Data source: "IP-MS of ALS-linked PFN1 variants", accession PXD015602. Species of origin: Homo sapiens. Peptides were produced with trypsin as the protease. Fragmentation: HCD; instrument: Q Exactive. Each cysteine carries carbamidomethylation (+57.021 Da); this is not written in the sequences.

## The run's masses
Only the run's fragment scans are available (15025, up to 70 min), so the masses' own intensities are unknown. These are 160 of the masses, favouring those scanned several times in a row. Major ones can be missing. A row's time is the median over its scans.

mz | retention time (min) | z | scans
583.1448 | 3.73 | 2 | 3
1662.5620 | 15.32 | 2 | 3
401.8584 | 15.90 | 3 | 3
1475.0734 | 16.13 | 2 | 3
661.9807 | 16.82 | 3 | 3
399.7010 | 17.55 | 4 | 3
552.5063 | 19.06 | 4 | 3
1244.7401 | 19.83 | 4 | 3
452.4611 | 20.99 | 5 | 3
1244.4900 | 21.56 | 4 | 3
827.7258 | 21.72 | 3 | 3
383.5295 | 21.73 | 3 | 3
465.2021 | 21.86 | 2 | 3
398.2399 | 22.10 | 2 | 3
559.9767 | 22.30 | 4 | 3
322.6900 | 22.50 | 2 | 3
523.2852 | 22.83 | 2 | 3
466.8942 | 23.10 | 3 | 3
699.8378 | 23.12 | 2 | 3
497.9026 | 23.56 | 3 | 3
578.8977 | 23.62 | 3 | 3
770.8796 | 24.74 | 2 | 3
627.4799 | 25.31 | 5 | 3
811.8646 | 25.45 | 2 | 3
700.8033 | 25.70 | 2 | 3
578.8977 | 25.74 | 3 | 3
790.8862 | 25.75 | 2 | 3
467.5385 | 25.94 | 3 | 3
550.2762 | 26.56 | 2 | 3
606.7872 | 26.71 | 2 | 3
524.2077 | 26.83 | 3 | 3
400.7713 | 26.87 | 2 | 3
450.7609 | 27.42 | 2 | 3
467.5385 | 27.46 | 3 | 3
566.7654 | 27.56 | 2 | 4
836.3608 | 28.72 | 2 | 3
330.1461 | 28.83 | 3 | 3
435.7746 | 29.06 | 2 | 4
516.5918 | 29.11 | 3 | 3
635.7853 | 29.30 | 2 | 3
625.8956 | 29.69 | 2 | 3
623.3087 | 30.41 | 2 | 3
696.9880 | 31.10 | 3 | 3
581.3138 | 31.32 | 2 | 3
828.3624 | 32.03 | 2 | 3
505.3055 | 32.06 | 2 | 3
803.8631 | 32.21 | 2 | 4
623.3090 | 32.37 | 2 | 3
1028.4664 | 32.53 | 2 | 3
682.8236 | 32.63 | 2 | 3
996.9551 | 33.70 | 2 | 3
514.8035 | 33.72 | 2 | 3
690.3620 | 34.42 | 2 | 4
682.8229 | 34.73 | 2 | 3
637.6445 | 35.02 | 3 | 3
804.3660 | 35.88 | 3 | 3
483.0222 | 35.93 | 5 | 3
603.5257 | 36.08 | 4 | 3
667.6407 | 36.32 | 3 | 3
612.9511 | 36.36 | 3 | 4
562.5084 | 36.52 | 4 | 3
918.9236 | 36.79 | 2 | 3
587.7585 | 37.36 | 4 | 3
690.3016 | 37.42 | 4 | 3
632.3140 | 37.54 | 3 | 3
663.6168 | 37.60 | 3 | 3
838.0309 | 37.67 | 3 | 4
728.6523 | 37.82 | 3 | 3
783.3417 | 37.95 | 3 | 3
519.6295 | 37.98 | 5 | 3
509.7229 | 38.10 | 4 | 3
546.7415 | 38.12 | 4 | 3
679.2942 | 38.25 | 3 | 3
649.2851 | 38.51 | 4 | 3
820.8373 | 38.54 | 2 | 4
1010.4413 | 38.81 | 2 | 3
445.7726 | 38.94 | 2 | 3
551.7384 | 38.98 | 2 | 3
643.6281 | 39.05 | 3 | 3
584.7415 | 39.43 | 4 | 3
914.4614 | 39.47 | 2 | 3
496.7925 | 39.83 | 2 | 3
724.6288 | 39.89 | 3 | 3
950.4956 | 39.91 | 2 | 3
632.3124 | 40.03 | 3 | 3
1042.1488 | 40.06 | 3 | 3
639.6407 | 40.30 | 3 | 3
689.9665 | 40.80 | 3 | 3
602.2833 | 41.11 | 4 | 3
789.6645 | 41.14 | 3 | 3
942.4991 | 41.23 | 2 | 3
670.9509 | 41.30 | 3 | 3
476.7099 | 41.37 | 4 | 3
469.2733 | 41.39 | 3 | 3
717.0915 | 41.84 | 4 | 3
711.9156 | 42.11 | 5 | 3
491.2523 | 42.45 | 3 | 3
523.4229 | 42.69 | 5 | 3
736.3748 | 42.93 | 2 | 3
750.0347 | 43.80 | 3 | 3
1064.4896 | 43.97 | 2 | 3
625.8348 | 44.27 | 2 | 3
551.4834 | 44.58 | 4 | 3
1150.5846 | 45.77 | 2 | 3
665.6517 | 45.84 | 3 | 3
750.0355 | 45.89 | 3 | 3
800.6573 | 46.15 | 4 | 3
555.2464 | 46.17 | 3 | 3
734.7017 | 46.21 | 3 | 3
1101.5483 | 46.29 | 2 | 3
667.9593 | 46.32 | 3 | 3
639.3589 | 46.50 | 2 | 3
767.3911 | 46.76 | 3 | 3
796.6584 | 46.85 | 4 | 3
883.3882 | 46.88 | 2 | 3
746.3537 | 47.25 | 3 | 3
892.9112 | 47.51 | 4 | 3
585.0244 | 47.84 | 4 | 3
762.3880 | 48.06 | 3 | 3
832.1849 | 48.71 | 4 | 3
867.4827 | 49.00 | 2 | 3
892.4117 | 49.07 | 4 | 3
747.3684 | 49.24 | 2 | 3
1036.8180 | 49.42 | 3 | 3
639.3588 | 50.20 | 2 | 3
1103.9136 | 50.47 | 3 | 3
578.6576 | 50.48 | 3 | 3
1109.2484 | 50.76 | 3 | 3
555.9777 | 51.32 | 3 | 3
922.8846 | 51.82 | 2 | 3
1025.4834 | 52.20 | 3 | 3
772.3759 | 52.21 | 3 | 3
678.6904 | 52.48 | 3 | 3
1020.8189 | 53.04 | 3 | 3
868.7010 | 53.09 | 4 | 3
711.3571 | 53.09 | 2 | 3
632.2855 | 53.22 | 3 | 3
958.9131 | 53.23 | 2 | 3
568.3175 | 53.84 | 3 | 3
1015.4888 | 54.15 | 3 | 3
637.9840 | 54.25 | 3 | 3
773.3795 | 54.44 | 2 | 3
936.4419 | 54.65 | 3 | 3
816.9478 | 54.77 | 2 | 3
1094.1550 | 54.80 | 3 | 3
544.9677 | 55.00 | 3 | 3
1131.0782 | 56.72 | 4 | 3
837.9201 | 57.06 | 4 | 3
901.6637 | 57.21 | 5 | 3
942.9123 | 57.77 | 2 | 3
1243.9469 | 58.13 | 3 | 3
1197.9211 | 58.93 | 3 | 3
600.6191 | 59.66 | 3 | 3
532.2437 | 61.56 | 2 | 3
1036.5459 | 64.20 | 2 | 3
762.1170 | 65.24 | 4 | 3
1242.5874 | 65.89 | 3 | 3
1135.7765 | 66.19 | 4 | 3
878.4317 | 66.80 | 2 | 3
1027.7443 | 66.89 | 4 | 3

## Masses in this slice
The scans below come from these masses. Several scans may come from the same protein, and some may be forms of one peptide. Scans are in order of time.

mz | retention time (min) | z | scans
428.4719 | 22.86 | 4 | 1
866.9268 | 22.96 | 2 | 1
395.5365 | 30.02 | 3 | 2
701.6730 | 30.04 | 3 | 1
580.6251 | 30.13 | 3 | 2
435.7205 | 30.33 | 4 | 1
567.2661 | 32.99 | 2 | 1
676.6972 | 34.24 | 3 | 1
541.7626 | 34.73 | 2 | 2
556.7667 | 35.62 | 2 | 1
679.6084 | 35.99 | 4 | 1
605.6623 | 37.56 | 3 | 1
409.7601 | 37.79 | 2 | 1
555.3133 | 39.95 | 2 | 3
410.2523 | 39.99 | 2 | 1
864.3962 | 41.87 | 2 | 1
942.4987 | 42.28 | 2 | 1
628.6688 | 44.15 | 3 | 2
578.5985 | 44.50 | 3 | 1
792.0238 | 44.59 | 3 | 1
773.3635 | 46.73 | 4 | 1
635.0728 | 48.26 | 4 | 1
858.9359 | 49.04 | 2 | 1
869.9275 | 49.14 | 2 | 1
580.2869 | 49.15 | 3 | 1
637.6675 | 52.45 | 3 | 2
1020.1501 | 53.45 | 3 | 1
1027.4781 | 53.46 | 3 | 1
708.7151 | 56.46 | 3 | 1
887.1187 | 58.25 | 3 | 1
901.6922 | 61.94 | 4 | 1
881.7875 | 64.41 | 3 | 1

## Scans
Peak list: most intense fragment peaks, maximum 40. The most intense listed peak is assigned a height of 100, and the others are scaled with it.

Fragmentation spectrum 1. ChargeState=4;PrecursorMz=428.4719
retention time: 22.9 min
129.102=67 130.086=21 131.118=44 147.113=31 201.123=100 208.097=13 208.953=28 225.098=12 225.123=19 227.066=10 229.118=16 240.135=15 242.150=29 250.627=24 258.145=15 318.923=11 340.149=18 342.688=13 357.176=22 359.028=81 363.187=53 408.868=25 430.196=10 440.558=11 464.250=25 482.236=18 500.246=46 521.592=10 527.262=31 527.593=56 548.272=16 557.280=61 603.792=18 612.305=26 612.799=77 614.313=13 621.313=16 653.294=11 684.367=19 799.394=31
Plausible peptides:
#1 LQDLQGEKDALHSEK - 99%
Assignments:
ion	m/z
y1-H2O	129.10
y1-NH3	130.09
y1	147.11
internal-DL-CO	201.12
internal-HS	225.10
b2-NH3	225.12
internal-DL	229.12
b2	242.15
y4(2+)	250.63
y2-H2O	258.15
b3-NH3	340.15
y6(2+)	342.69
b3	357.18
y3	363.19
internal-GEKD	430.20
y8(2+)	464.25
y4-H2O	482.24
y4	500.25
y10-H2O(2+)	548.27
y10(2+)	557.28
y11-H2O(2+)	612.31
y11-NH3(2+)	612.80
y11(2+)	621.31
y6	684.37
y7	799.39

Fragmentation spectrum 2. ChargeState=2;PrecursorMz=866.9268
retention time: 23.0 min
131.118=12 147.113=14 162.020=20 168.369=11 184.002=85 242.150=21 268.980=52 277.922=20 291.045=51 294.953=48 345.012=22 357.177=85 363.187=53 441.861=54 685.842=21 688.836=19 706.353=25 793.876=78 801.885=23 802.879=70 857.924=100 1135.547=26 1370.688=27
Plausible peptides:
#1 LQDLQGEKDALHSEK with a sodium ion in place of a proton (+21.982 Da); the site is not settled - 40%
Assignments:
ion	m/z
y1	147.11
b2	242.15
b3	357.18
y3	363.19
b12(2+)	685.84
y12(2+)	688.84
b14(2+)	793.88
y14-NH3(2+)	801.89
parent-H2O(2+)	857.92
y10	1135.55
b12	1370.69

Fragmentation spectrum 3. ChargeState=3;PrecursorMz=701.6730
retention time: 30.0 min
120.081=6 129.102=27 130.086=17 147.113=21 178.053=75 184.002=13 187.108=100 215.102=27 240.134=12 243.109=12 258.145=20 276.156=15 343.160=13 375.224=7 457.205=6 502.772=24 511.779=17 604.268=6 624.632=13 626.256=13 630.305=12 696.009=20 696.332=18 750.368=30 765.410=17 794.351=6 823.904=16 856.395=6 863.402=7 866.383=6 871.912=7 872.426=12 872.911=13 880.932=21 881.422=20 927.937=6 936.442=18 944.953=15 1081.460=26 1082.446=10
Plausible peptides:
#1 DVQNFPAATDEKDKFVEK, carrying a sodium ion in place of a proton (+21.982 Da) at an undetermined site - 90%
Assignments:
ion	m/z
imm(F)	120.08
y1-H2O	129.10
y1-NH3	130.09
y1	147.11
a2	187.11
b2	215.10
internal-PAA	240.13
internal-QN	243.11
y2-H2O	258.15
y2	276.16
b3	343.16
y3	375.22
b4	457.21
y8-H2O(2+)	502.77
y8(2+)	511.78
b5	604.27
y16(3+)	630.31
y13(2+)	750.37
y6	765.41
y14(2+)	823.90
b15-NH3(2+)	856.40
y15-H2O(2+)	871.91
y15-NH3(2+)	872.43
y15(2+)	880.93
y16-NH3(2+)	936.44
y16(2+)	944.95
b10	1081.46

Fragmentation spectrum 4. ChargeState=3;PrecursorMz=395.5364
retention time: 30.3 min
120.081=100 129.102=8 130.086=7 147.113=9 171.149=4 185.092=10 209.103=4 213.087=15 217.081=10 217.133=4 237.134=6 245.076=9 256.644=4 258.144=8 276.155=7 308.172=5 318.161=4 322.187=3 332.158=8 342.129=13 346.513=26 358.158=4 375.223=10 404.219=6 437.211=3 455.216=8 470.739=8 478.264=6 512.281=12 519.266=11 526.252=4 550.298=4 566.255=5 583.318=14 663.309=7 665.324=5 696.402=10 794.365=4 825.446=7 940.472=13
Plausible peptides:
#1 FPDELAHVEK - 99%
Assignments:
ion	m/z
imm(F)	120.08
y1-H2O	129.10
y1-NH3	130.09
y1	147.11
internal-PD-CO	185.09
internal-AH	209.10
internal-PD	213.09
internal-DE-CO	217.08
a2	217.13
internal-HV	237.13
internal-DE	245.08
y4(2+)	256.64
y2-H2O	258.14
y2	276.16
internal-AHV	308.17
internal-LAH	322.19
a3	332.16
internal-PDE	342.13
y9(3+)	346.51
internal-DEL	358.16
y3	375.22
y7-H2O(2+)	404.22
internal-AHVE	437.21
internal-PDEL	455.22
y8(2+)	470.74
y4	512.28
y9(2+)	519.27
internal-PDELA	526.25
y5	583.32
internal-PDELAH	663.31
y6	696.40
y7	825.45
y8	940.47

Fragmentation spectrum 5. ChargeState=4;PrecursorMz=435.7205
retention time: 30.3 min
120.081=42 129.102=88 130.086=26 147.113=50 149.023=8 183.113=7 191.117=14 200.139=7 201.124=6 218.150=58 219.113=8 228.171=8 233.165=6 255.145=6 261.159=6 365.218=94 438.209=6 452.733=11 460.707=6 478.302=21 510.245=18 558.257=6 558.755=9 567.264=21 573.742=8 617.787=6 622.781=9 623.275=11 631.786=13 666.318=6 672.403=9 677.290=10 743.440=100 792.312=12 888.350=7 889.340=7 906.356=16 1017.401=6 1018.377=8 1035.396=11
Plausible peptides:
#1 VKEDRFEN[+0.9840]NELFAK - 90%
Assignments:
ion	m/z
imm(F)	120.08
y1-H2O	129.10
y1-NH3	130.09
y1	147.11
y3(2+)	183.11
internal-FA-CO	191.12
y2-H2O	200.14
y2-NH3	201.12
y2	218.15
internal-FA	219.11
b2	228.17
internal-LF-CO	233.17
internal-LF	261.16
y3	365.22
b7(2+)	452.73
y4	478.30
b8(2+)	510.25
b9-H2O(2+)	558.26
b9-NH3(2+)	558.76
b9(2+)	567.26
b10-H2O(2+)	622.78
b10-NH3(2+)	623.28
b10(2+)	631.79

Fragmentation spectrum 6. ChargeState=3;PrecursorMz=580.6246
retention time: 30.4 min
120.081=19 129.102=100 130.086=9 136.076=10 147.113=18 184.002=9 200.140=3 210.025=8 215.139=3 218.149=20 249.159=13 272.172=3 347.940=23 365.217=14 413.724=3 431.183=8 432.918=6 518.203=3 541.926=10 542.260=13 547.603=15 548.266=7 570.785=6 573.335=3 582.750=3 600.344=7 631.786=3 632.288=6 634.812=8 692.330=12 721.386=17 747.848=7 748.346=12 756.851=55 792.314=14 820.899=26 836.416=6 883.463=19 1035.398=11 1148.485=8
Same neutral mass as scan 5, at another charge and at about the same time. Recurring here: scan 5's b10(2+), y1, y2 and y3.
Plausible peptides:
#1 VKEDRFEN[+0.9840]NELFAK - 95%
Assignments:
ion	m/z
imm(F)	120.08
y1-H2O	129.10
y1-NH3	130.09
y1	147.11
y2-H2O	200.14
y2	218.15
y3	365.22
y13(3+)	547.60
b10(2+)	631.79
y10(2+)	634.81
y11(2+)	692.33
y6	721.39
y12-H2O(2+)	747.85
y12-H2O(2+) iso1	748.35
y12(2+)	756.85
y13(2+)	820.90
y7	836.42

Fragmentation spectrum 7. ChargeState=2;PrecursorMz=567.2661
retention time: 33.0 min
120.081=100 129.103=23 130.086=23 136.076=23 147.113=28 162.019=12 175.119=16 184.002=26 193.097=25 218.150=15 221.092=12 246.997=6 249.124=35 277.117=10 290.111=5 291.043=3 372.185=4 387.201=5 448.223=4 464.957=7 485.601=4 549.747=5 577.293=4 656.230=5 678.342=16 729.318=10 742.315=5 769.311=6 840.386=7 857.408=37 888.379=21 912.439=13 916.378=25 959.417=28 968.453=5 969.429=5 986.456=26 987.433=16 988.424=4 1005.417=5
Plausible peptides:
#1 FENNELFAK with a sodium ion in place of a proton (+21.982 Da) (unlocalised) - 90%
Assignments:
ion	m/z
imm(F)	120.08
y1-H2O	129.10
y1-NH3	130.09
y1	147.11
y2	218.15
a2	249.12
b2	277.12
y6(2+)	372.19
b5	656.23
b6	769.31
y7-NH3	840.39
y7	857.41
a7	888.38
b7	916.38
a8	959.42
y8-H2O	968.45
y8-NH3	969.43
y8	986.46
b8	987.43

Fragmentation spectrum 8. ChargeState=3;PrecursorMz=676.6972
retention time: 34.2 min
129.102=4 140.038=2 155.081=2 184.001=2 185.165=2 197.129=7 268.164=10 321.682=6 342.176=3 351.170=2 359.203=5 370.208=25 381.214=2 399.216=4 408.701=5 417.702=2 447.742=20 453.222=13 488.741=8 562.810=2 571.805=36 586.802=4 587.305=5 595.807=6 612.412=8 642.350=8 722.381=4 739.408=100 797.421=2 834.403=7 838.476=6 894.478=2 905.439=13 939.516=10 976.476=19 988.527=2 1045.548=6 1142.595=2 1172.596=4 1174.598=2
Plausible peptides:
#1 KEM[+15.9949]ASLSAAAITVPPSVPSR - 90%
Assignments:
ion	m/z
internal-VP	197.13
y6(2+)	321.68
y3-NH3	342.18
y3	359.20
y7(2+)	370.21
internal-VPPS	381.21
b8-H2O(2+)	408.70
b8(2+)	417.70
b9(2+)	453.22
b10(2+)	488.74
b12-H2O(2+)	586.80
b12-H2O(2+) iso1	587.31
b12(2+)	595.81
y6	642.35
y7-NH3	722.38
y7	739.41
b8	834.40
y8	838.48
b9	905.44
y9	939.52
b10	976.48
b12-H2O	1172.60

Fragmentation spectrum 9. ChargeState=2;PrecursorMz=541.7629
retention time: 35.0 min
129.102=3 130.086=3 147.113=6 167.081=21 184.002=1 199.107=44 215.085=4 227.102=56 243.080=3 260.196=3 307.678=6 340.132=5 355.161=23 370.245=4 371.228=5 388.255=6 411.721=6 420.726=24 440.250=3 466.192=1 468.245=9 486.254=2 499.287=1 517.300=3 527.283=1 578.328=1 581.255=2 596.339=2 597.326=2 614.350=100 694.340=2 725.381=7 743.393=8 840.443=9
Plausible peptides:
#1 [-17.0265]-QMPEPEQLK - 99%
Assignments:
ion	m/z
y1-H2O	129.10
y1-NH3	130.09
y1	147.11
internal-PE-CO	199.11
a2	215.09
internal-PE	227.10
b2	243.08
y2	260.20
y5(2+)	307.68
b3	340.13
internal-PEQ	355.16
y3-H2O	370.25
y3-NH3	371.23
y3	388.26
y7-H2O(2+)	411.72
y7(2+)	420.73
internal-PEQL	468.25
y4-H2O	499.29
y4	517.30
internal-PEPEQ	581.26
y5-H2O	596.34
y5-NH3	597.33
y5	614.35
internal-PEPEQL	694.34
y6-H2O	725.38
y6	743.39
y7	840.44

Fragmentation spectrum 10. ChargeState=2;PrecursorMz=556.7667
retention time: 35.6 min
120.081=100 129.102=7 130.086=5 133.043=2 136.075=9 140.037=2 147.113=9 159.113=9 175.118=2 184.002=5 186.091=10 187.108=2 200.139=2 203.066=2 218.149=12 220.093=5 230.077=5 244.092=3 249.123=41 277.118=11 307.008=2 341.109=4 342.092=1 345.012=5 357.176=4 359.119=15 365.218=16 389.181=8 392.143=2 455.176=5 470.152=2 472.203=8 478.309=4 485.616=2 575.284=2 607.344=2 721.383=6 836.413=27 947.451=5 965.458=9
Against scan 6, the neutral mass is about 627.33 Da lighter. Recurring here: scan 6's y1, y2, y3, y6 and y7.
Plausible peptides:
#1 FEN[+0.9840]NELFAK - 99%
Assignments:
ion	m/z
imm(F)	120.08
y1-H2O	129.10
y1-NH3	130.09
y1	147.11
y2-H2O	200.14
y2	218.15
internal-N[+0.9840]N	230.08
internal-NE	244.09
a2	249.12
b2	277.12
internal-EN[+0.9840]N-H2O	341.11
internal-NEL	357.18
internal-EN[+0.9840]N	359.12
y3	365.22
b3	392.14
internal-N[+0.9840]NEL	472.20
y5	607.34
y6	721.38
y7	836.41
y8-H2O	947.45
y8	965.46

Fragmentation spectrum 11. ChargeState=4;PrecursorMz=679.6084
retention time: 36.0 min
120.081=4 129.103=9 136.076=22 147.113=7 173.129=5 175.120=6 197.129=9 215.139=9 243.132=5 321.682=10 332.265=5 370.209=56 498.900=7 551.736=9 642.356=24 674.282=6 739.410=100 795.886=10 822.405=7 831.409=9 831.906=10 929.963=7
Plausible peptides:
#1 ELEDAKKEM[+15.9949]ASLSAAAITVPPSVPSR isolated at M+2 - 60%
Assignments:
ion	m/z
y1	175.12
internal-VP	197.13
a2	215.14
b2	243.13
y6(2+)	321.68
y7(2+)	370.21
y6	642.36
y7	739.41
b15(2+)	795.89
b16-H2O(2+)	822.41
b16(2+)	831.41
b16(2+) iso1	831.91
b18-NH3(2+)	929.96

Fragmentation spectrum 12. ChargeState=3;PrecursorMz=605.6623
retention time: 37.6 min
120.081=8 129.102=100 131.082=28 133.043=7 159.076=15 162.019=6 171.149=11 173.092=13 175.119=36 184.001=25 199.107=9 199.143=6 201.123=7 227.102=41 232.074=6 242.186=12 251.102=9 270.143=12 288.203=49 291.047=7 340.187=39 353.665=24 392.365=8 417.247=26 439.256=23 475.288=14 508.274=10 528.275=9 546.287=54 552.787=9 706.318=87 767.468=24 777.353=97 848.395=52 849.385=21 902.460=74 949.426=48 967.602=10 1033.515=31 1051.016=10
Plausible peptides:
#1 IKPEIVSVTAACEELR - 98%
Assignments:
ion	m/z
imm(C(cam))	133.04
internal-TA	173.09
y1	175.12
internal-PE-CO	199.11
internal-VT	201.12
internal-PE	227.10
internal-AC	232.07
b2	242.19
y2	288.20
internal-PEI	340.19
y5(2+)	353.67
y3	417.25
internal-PEIV	439.26
b9-H2O(2+)	475.29
y4-H2O	528.28
y4	546.29
y5	706.32
b7	767.47
y6	777.35
y7	848.40

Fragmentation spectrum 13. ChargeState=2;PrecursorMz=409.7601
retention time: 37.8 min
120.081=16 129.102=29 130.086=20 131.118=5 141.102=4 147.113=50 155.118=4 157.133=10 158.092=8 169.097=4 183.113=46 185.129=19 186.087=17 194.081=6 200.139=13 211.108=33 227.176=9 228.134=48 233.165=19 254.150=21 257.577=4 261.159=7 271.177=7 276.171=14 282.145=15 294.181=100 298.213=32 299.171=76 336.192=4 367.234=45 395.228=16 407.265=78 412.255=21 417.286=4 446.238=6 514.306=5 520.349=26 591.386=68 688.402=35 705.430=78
Plausible peptides:
#1 LNAILFK - 99%
Assignments:
ion	m/z
imm(F)	120.08
y1-H2O	129.10
y1-NH3	130.09
y1	147.11
internal-AI-CO	157.13
internal-NA-CO	158.09
internal-AI	185.13
internal-NA	186.09
a2	200.14
b2-NH3	211.11
internal-IL	227.18
b2	228.13
internal-LF-CO	233.17
internal-LF	261.16
a3	271.18
y2-H2O	276.17
b3-NH3	282.15
y2	294.18
internal-AIL	298.21
b3	299.17
b4-NH3	395.23
y3	407.27
b4	412.26
y4	520.35
y5	591.39
y6-NH3	688.40
y6	705.43

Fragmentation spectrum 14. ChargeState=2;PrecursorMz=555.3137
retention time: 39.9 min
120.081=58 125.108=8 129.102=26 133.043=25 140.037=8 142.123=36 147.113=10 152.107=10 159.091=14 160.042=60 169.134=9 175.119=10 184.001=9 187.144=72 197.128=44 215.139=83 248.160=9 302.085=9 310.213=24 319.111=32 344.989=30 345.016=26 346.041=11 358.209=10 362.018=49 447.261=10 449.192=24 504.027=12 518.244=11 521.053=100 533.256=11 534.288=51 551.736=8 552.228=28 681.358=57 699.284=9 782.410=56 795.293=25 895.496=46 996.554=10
Plausible peptides:
#1 LTLTFSAQTK - 99%
Assignments:
ion	m/z
imm(F)	120.08
y1-H2O	129.10
y1	147.11
a2	187.14
b2-H2O	197.13
b2	215.14
y2	248.16
b3-H2O	310.21
y3-H2O	358.21
y4	447.26
y5	534.29
y6	681.36
y7	782.41
y8	895.50
y9	996.55

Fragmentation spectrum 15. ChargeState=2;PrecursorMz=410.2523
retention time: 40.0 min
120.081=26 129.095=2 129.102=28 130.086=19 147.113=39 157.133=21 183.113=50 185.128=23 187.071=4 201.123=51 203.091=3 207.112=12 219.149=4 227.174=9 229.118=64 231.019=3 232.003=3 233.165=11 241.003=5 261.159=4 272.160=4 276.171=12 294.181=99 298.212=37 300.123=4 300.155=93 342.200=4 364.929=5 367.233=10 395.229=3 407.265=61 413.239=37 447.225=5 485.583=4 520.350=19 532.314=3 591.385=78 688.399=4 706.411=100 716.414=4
Relative to scan 13, this peptide measures about 0.98 Da heavier. Shared peaks include scan 13's y1, y2, y3, y4 and y5. Moved by the same mass: scan 13's b2 to 229.12, b3 to 300.16, b4 to 413.24, y6 to 706.41.
Plausible peptides:
#1 LN[+0.9840]AILFK - 99%
Assignments:
ion	m/z
imm(F)	120.08
y1-H2O	129.10
y1-NH3	130.09
y1	147.11
internal-AI-CO	157.13
internal-AI	185.13
internal-N[+0.9840]A	187.07
a2	201.12
internal-IL	227.17
b2	229.12
internal-LF-CO	233.17
internal-LF	261.16
a3	272.16
y2-H2O	276.17
y2	294.18
internal-AIL	298.21
b3	300.16
b4-H2O	395.23
y3	407.27
b4	413.24
y4	520.35
y5	591.39
y6	706.41

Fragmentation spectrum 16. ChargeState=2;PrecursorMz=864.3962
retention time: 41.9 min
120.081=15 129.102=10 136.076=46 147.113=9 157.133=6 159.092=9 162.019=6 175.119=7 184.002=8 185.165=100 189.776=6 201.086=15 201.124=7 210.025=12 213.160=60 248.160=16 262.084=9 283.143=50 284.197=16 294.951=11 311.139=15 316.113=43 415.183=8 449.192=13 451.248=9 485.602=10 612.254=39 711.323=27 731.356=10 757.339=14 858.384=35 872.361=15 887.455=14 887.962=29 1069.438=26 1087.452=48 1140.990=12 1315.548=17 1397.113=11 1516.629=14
Plausible peptides:
#1 LVAEDLSQDCFW[+15.9949]TK - 75%
Assignments:
ion	m/z
imm(F)	120.08
y1-H2O	129.10
y1	147.11
imm(W)	159.09
a2	185.17
internal-AE	201.09
internal-LS	201.12
b2	213.16
y2	248.16
b3	284.20
internal-AED	316.11
internal-VAED	415.18
y5	757.34
y6	872.36
y8-H2O	1069.44
y8	1087.45

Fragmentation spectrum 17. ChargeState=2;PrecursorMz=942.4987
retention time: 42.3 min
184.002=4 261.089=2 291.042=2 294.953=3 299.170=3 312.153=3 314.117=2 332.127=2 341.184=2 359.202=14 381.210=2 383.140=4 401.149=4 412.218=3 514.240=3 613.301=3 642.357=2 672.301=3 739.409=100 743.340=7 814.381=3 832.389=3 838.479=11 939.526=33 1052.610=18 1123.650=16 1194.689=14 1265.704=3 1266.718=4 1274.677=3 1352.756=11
Relative to scan 8, this peptide measures about 144.09 Da lighter. Recurring here: scan 8's y3, y6, y7, y8 and y9. Shifted by that mass: that scan's b10 to 832.39 (b9 here).
Plausible peptides:
#1 EMASLSAAAITVPPSVPSR - 99%
Assignments:
ion	m/z
b2	261.09
b3-H2O	314.12
b3	332.13
y3	359.20
internal-VPPS	381.21
b4-H2O	401.15
b5-H2O	514.24
y6	642.36
b7-H2O	672.30
y7	739.41
b8-H2O	743.34
b9-H2O	814.38
b9	832.39
y8	838.48
y9	939.53
y10	1052.61
y11	1123.65
y12	1194.69
y13	1265.70
y13 iso1	1266.72
y14	1352.76

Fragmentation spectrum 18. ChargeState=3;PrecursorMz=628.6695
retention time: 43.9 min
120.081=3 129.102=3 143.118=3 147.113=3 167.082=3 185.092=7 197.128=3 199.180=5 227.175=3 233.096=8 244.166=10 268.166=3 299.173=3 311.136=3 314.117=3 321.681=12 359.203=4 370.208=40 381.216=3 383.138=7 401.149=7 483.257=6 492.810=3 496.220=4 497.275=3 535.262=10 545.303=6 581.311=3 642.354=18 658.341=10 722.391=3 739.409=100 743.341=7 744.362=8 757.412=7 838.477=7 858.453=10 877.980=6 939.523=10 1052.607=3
Same neutral mass as scan 17, at another charge, but 2 min later. Recurring here: that scan's y3, y6, y7, y8, y9 and y10.
Plausible peptides:
#1 EMASLSAAAITVPPSVPSR - 90%
Assignments:
ion	m/z
internal-PS-H2O	167.08
internal-PS	185.09
internal-VP	197.13
a2	233.10
b3-H2O	314.12
y6(2+)	321.68
y3	359.20
y7(2+)	370.21
b4-H2O	401.15
y5	545.30
y6	642.35
y7	739.41
b8-H2O	743.34
y8	838.48
y18(2+)	877.98
y9	939.52
y10	1052.61

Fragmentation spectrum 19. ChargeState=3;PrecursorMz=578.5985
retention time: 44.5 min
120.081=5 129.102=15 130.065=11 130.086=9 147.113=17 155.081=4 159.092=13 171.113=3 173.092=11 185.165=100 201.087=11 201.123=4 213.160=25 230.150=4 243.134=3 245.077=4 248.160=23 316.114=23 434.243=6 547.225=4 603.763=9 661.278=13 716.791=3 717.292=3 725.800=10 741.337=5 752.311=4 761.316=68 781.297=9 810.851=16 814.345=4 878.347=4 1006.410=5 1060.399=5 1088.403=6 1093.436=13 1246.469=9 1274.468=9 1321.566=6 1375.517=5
Plausible peptides:
#1 LVAEDLSQDCFWTK with a sodium ion in place of a proton (+21.982 Da); the site is not settled - 90%
Assignments:
ion	m/z
imm(F)	120.08
y1-H2O	129.10
y1-NH3	130.09
y1	147.11
imm(W)	159.09
internal-VA	171.11
internal-AE-CO	173.09
a2	185.17
internal-AE	201.09
internal-LS	201.12
b2	213.16
y2-H2O	230.15
internal-ED	245.08
y2	248.16
internal-AED	316.11
y3	434.24
y8(2+)	547.23
y9(2+)	603.76
y10(2+)	661.28
y11-H2O(2+)	716.79
y11-NH3(2+)	717.29
y11(2+)	725.80
y5	741.34
y12-H2O(2+)	752.31
y12(2+)	761.32
y13(2+)	810.85
y6	878.35
y7	1006.41
y8	1093.44

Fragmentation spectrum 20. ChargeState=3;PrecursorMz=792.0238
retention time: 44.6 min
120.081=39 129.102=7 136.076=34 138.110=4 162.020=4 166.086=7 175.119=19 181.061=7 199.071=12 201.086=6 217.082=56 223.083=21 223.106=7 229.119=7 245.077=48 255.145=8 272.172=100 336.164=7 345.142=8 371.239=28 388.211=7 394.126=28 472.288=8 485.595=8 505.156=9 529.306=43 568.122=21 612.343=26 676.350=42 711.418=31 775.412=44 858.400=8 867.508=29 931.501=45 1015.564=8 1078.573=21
Plausible peptides:
#1 DEYDDLAESEQFGVVM[+15.9949]GTVPR isolated at M+1 - 99%
Assignments:
ion	m/z
imm(F)	120.08
imm(Y)	136.08
y1	175.12
internal-AE	201.09
a2	217.08
internal-DL	229.12
b2	245.08
y2-NH3	255.15
y2	272.17
internal-SEQ	345.14
y3	371.24
y7(2+)	388.21
internal-YDD	394.13
y4	472.29
b4-H2O	505.16
y5	529.31
y6-CH4SO	612.34
y6	676.35
y7-CH4SO	711.42
y7	775.41
y9-CH4SO	867.51
y9	931.50
y10	1078.57

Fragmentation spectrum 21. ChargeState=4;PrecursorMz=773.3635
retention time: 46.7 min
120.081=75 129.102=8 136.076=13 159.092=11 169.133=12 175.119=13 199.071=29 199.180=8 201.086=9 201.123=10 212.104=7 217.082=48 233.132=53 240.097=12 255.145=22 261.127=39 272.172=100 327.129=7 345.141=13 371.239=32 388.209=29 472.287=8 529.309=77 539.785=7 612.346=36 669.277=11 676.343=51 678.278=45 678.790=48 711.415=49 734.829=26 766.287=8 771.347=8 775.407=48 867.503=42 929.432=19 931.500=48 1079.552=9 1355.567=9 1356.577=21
Plausible peptides:
#1 M[+15.9949]LSELKDEYDDLAESEQFGVVM[+15.9949]GTVPR - 90%
Assignments:
ion	m/z
imm(F)	120.08
imm(Y)	136.08
y1	175.12
internal-SE-H2O	199.07
internal-AE	201.09
internal-LS	201.12
internal-SE	217.08
a2	233.13
y2-NH3	255.15
b2	261.13
y2	272.17
internal-SEQ-H2O	327.13
internal-SEQ	345.14
y3	371.24
y7(2+)	388.21
y4	472.29
y5	529.31
y10(2+)	539.79
y6-CH4SO	612.35
b11-H2O(2+)	669.28
y6	676.34
y7-CH4SO	711.42
b12(2+)	734.83
y7	775.41
y9-CH4SO	867.50
y9	931.50
b11	1355.57

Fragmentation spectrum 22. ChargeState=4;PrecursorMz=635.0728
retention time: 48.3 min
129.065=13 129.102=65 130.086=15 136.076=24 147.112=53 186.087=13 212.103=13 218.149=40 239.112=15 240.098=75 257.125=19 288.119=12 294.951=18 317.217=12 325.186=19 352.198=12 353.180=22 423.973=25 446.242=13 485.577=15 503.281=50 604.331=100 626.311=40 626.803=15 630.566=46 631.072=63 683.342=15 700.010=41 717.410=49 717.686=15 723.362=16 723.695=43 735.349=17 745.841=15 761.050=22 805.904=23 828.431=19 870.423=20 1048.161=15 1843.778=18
Plausible peptides:
#1 QQIATEKQDLEAEVSQLTGEVAK + a sodium ion in place of a proton (+21.982 Da) (site open) - 40%
Assignments:
ion	m/z
y1-H2O	129.10
y1-NH3	130.09
y1	147.11
y2	218.15
b2-H2O	239.11
b2-NH3	240.10
b2	257.13
internal-TGE	288.12
y3	317.22
b3-H2O	352.20
b3-NH3	353.18
y5	503.28
y6	604.33
parent-H2O(4+)	630.57
y7	717.41
y20(3+)	723.36
y21(3+)	761.05
y15(2+)	805.90
y8-NH3	828.43

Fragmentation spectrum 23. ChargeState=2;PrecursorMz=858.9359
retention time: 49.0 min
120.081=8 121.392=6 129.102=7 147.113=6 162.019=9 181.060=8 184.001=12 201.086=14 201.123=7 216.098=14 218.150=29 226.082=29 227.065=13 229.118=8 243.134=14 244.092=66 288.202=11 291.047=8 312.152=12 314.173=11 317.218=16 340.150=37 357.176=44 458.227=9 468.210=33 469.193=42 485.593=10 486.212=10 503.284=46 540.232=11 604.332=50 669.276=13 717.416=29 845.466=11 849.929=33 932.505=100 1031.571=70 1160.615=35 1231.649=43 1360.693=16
Plausible peptides:
#1 QDLEAEVSQLTGEVAK - 99%
Assignments:
ion	m/z
y1-H2O	129.10
y1	147.11
internal-EA	201.09
y2-NH3	201.12
a2	216.10
y2	218.15
b2-H2O	226.08
b2-NH3	227.07
internal-DL	229.12
internal-LE	243.13
b2	244.09
internal-LEA	314.17
y3	317.22
b3-NH3	340.15
b3	357.18
b4-H2O	468.21
b4-NH3	469.19
y5	503.28
b5-NH3	540.23
y6	604.33
b6-NH3	669.28
y7	717.42
y8	845.47
parent-H2O(2+)	849.93
y9	932.51
y10	1031.57
y11	1160.62
y12	1231.65
y13	1360.69

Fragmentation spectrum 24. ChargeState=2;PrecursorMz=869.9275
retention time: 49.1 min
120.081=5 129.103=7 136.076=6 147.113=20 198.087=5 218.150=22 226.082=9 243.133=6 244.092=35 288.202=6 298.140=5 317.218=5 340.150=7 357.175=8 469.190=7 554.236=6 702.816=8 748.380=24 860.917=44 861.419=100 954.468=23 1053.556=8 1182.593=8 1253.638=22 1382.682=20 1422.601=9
Against scan 23, this peptide measures about 21.98 Da heavier. Shared peaks include that scan's b2, b3, y1, y2 and y3. Moved by the same mass: scan 23's y10 to 1053.56, y11 to 1182.59, y12 to 1253.64, y13 to 1382.68.
Plausible peptides:
#1 QDLEAEVSQLTGEVAK and a sodium ion in place of a proton (+21.982 Da), position not fixed by the fragments - 90%
Assignments:
ion	m/z
y1-H2O	129.10
y1	147.11
y2	218.15
b2-H2O	226.08
internal-LE	243.13
b2	244.09
y3	317.22
b3-NH3	340.15
b3	357.18
b4-NH3	469.19
y14(2+)	748.38
parent-H2O(2+)	860.92
parent-NH3(2+)	861.42
y10	1053.56
y11	1182.59
y12	1253.64
y13	1382.68

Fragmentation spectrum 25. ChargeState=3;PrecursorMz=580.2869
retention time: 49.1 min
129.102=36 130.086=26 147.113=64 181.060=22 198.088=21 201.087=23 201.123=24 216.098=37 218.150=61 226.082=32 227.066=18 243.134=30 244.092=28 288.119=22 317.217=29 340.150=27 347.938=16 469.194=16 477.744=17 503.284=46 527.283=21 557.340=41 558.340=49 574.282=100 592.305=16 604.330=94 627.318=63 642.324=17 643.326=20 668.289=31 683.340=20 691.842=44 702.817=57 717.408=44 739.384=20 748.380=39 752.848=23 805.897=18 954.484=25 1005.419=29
Same neutral mass and time as scan 24, whose b2, y2, y3 and y14(2+) recur. So this is probably the same peptide, although on its own this scan gives no match.
Plausible peptides: none found

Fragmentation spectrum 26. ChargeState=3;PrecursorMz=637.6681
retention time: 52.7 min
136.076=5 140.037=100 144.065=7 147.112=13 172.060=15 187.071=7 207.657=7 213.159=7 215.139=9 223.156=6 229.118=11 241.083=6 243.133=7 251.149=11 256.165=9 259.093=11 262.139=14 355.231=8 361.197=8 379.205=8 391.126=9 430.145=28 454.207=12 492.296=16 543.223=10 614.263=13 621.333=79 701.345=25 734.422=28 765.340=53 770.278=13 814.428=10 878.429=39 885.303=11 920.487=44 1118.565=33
Plausible peptides:
#1 HLQIEIEGLIDQM[+15.9949]IDK - 99%
Assignments:
ion	m/z
y1	147.11
internal-EG	187.07
internal-IE-CO	215.14
a2	223.16
internal-ID	229.12
internal-IE	243.13
b2	251.15
y2	262.14
internal-LQI	355.23
b3-H2O	361.20
b3	379.21
internal-DQM[+15.9949]	391.13
b4	492.30
b5	621.33
y12-H2O(2+)	701.35
b6	734.42
y6	765.34
y7-CH4SO	814.43
y7	878.43
b8	920.49

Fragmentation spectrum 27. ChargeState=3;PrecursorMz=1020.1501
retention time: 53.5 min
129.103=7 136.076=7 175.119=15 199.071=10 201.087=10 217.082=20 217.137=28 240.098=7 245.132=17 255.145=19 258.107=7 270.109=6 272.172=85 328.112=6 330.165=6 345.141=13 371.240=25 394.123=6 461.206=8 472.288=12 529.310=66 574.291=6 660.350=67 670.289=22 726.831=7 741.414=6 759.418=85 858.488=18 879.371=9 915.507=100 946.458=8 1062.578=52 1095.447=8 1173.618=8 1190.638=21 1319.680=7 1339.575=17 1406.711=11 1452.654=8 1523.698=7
Compared with scan 21, this peptide measures about 32.00 Da lighter. The peaks in common include that scan's y1, y2, y3, y4 and y5.
Plausible peptides:
#1 MLSELKDEYDDLAESEQFGVVMGTVPR - 99%
Assignments:
ion	m/z
imm(Y)	136.08
y1	175.12
internal-SE-H2O	199.07
internal-AE	201.09
internal-SE	217.08
a2	217.14
internal-EQ-H2O	240.10
b2	245.13
y2-NH3	255.15
internal-EQ	258.11
y2	272.17
internal-LSE	330.17
internal-SEQ	345.14
y3	371.24
internal-YDD	394.12
b4	461.21
y4	472.29
y5	529.31
b5	574.29
y6	660.35
b11(2+)	670.29
b12(2+)	726.83
y7-H2O	741.41
y7	759.42
y8	858.49
y9	915.51
b8	946.46
y10	1062.58
y11-NH3	1173.62
y11	1190.64
y12	1319.68
b11	1339.58
y13	1406.71
b12	1452.65
b13	1523.70

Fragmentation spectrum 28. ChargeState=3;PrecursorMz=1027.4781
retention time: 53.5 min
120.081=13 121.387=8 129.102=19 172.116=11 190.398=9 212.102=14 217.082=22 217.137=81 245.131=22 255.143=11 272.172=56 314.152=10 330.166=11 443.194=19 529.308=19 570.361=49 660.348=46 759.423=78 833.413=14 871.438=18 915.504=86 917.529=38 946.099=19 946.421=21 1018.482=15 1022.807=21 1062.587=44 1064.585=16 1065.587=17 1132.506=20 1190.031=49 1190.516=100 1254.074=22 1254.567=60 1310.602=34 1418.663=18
Plausible peptides:
#1 MLSELKDEYDDLAESEQFGVVMGTVPR + a sodium ion in place of a proton (+21.982 Da) (site open) - 40%
Assignments:
ion	m/z
imm(F)	120.08
internal-SE	217.08
a2	217.14
b2	245.13
y2-NH3	255.14
y2	272.17
b3-H2O	314.15
internal-LSE	330.17
b4-H2O	443.19
y5	529.31
y6	660.35
y7	759.42
y16(2+)	871.44
y9	915.50
y25(3+)	946.10
y10	1062.59
y20(2+)	1132.51
y21(2+)	1190.03
y22(2+)	1254.07
y22(2+) iso1	1254.57
y23(2+)	1310.60
y25(2+)	1418.66

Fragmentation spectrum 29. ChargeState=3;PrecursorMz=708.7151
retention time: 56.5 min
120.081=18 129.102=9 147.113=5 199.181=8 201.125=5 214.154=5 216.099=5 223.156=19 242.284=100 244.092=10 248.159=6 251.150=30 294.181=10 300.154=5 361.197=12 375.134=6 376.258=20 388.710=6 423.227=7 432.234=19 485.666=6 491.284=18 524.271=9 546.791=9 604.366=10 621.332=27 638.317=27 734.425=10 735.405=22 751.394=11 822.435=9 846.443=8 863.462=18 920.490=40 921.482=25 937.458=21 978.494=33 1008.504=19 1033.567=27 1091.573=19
Against scan 26, the neutral mass is about 213.14 Da heavier. Recurring here: scan 26's b2, b5, b6, b8 and y1. Shifted by that mass: that scan's y6 to 978.49 (y8 here), y7 to 1091.57 (y9 here).
Plausible peptides:
#1 HLQIEIEGLIDQMIDKTK - 99%
Assignments:
ion	m/z
y1-H2O	129.10
y1	147.11
internal-DQ-CO	216.10
a2	223.16
internal-DQ	244.09
y2	248.16
b2	251.15
internal-IEG	300.15
b3-H2O	361.20
internal-DQM	375.13
y3	376.26
b7-H2O(2+)	423.23
b7(2+)	432.23
y4	491.28
y5	604.37
b5	621.33
b6	734.43
y6	735.41
b7-NH3	846.44
b7	863.46
b8	920.49
y8	978.49
b9	1033.57
y9	1091.57

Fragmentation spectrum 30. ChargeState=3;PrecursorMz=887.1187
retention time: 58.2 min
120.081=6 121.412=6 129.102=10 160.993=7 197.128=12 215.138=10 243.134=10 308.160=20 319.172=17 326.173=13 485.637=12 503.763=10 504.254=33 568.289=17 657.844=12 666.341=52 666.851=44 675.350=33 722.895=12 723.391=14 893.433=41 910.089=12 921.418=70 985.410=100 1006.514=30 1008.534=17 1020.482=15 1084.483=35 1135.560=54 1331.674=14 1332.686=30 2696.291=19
Plausible peptides:
#1 KSESFSNLLEITLLVGNYM[+15.9949]NAGSR - 90%
Assignments:
ion	m/z
imm(F)	120.08
internal-IT-H2O	197.13
internal-IT	215.14
internal-LE	243.13
y3	319.17
b9(2+)	503.76
y5	504.25
b10(2+)	568.29
b12-H2O(2+)	666.34
b12(2+)	675.35
b13-H2O(2+)	722.90
b13-H2O(2+) iso1	723.39
b8	893.43
y9-CH4SO	921.42
y9	985.41
b9	1006.51
y10-CH4SO	1020.48
y10	1084.48
b10	1135.56
b12-H2O	1331.67

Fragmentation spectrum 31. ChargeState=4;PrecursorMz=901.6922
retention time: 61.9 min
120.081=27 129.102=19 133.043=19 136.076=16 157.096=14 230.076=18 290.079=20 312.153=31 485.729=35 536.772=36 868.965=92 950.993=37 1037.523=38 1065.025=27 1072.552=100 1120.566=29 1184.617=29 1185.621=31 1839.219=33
Plausible peptides:
#1 M[+15.9949]TLLHFLAELCENDYPDVLKFPDELAHVEK isolated at M+1 - 55%
Assignments:
ion	m/z
imm(F)	120.08
y1-H2O	129.10
imm(C(cam))	133.04
imm(Y)	136.08
internal-ND	230.08
internal-CE	290.08
internal-PDV	312.15
b9(2+)	536.77
y15(2+)	868.97
y9	1037.52
y18(2+)	1065.03
b9	1072.55
y19-H2O(2+)	1120.57
y10	1184.62
b10	1185.62

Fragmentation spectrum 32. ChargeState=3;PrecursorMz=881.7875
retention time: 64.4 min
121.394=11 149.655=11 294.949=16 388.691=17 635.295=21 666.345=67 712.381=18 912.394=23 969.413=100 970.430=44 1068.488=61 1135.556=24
Compared with scan 30, this peptide measures about 15.99 Da lighter. The peaks in common include scan 30's b10. Shifted by that mass: that scan's y9 to 969.41, y10 to 1068.49.
Plausible peptides:
#1 KSESFSNLLEITLLVGNYMNAGSR - 60%
Assignments:
ion	m/z
y6	635.30
b12-H2O(2+)	666.35
y8	912.39
y9	969.41
y10	1068.49
b10	1135.56

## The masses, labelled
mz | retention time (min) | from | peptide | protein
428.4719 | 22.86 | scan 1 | LQDLQGEKDALHSEK | DIAPH1
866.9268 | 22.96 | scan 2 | LQDLQGEKDALHSEK with a sodium ion in place of a proton (+21.982 Da) (unlocalised) (only a guess) | DIAPH1, if the peptide is right
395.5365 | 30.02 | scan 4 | FPDELAHVEK | DIAPH1
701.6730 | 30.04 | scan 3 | DVQNFPAATDEKDKFVEK + a sodium ion in place of a proton (+21.982 Da) (site open) | DIAPH1
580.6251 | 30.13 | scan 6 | VKEDRFEN[+0.9840]NELFAK | DIAPH1
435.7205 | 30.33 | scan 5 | VKEDRFEN[+0.9840]NELFAK | DIAPH1
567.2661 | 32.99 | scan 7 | FENNELFAK with a sodium ion in place of a proton (+21.982 Da) (unlocalised) | DIAPH1
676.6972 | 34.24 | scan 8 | KEM[+15.9949]ASLSAAAITVPPSVPSR | DIAPH1
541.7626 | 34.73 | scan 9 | [-17.0265]-QMPEPEQLK | DIAPH1
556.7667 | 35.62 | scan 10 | FEN[+0.9840]NELFAK | DIAPH1
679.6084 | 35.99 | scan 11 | ELEDAKKEM[+15.9949]ASLSAAAITVPPSVPSR isolated at M+2 (uncertain) | DIAPH1, if the peptide is right
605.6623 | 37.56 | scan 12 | IKPEIVSVTAACEELR | DIAPH1
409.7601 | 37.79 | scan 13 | LNAILFK | DIAPH1
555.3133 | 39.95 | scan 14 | LTLTFSAQTK | DIAPH1
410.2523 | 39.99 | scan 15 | LN[+0.9840]AILFK | DIAPH1
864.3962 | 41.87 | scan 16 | LVAEDLSQDCFW[+15.9949]TK (uncertain) | DIAPH1, if the peptide is right
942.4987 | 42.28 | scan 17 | EMASLSAAAITVPPSVPSR | DIAPH1
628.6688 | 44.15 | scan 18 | EMASLSAAAITVPPSVPSR | DIAPH1
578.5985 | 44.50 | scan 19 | LVAEDLSQDCFWTK + a sodium ion in place of a proton (+21.982 Da) (site open) | DIAPH1
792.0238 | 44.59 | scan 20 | DEYDDLAESEQFGVVM[+15.9949]GTVPR isolated at M+1 | DIAPH1
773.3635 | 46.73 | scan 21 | M[+15.9949]LSELKDEYDDLAESEQFGVVM[+15.9949]GTVPR | DIAPH1
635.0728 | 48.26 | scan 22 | QQIATEKQDLEAEVSQLTGEVAK with a sodium ion in place of a proton (+21.982 Da); the site is not settled (only a guess) | DIAPH1, if the peptide is right
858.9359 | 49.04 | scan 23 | QDLEAEVSQLTGEVAK | DIAPH1
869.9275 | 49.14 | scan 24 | QDLEAEVSQLTGEVAK + a sodium ion in place of a proton (+21.982 Da) (site open) | DIAPH1
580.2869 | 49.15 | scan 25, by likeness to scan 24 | QDLEAEVSQLTGEVAK + a sodium ion in place of a proton (+21.982 Da) (site open) | DIAPH1
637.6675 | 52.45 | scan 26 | HLQIEIEGLIDQM[+15.9949]IDK | DIAPH1
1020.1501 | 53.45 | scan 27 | MLSELKDEYDDLAESEQFGVVMGTVPR | DIAPH1
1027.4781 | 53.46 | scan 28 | MLSELKDEYDDLAESEQFGVVMGTVPR + a sodium ion in place of a proton (+21.982 Da) (site open) (only a guess) | DIAPH1, if the peptide is right
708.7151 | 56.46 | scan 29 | HLQIEIEGLIDQMIDKTK | DIAPH1
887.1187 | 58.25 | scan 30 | KSESFSNLLEITLLVGNYM[+15.9949]NAGSR | DIAPH1
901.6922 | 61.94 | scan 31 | M[+15.9949]TLLHFLAELCENDYPDVLKFPDELAHVEK isolated at M+1 (uncertain) | DIAPH1, if the peptide is right
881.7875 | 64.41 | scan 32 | KSESFSNLLEITLLVGNYMNAGSR (uncertain) | DIAPH1, if the peptide is right

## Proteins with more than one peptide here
- Scans 1, 3, 4, 5, 6, 7, 8, 9, 10, 12, 13, 14, 15, 17, 18, 19, 20, 21, 23, 24, 26, 27, 29 and 30: 18 peptides of Protein diaphanous homolog 1 (DIAPH1, O60610). These scans cover residues 456-473, 513-527, 535-550, 560-579, 787-824, 897-932, 937-943, 953-992, 1037-1046 and 1072-1089 of its 1272 residues. Scans 2, 11, 16, 22, 28, 31 and 32 may belong here too.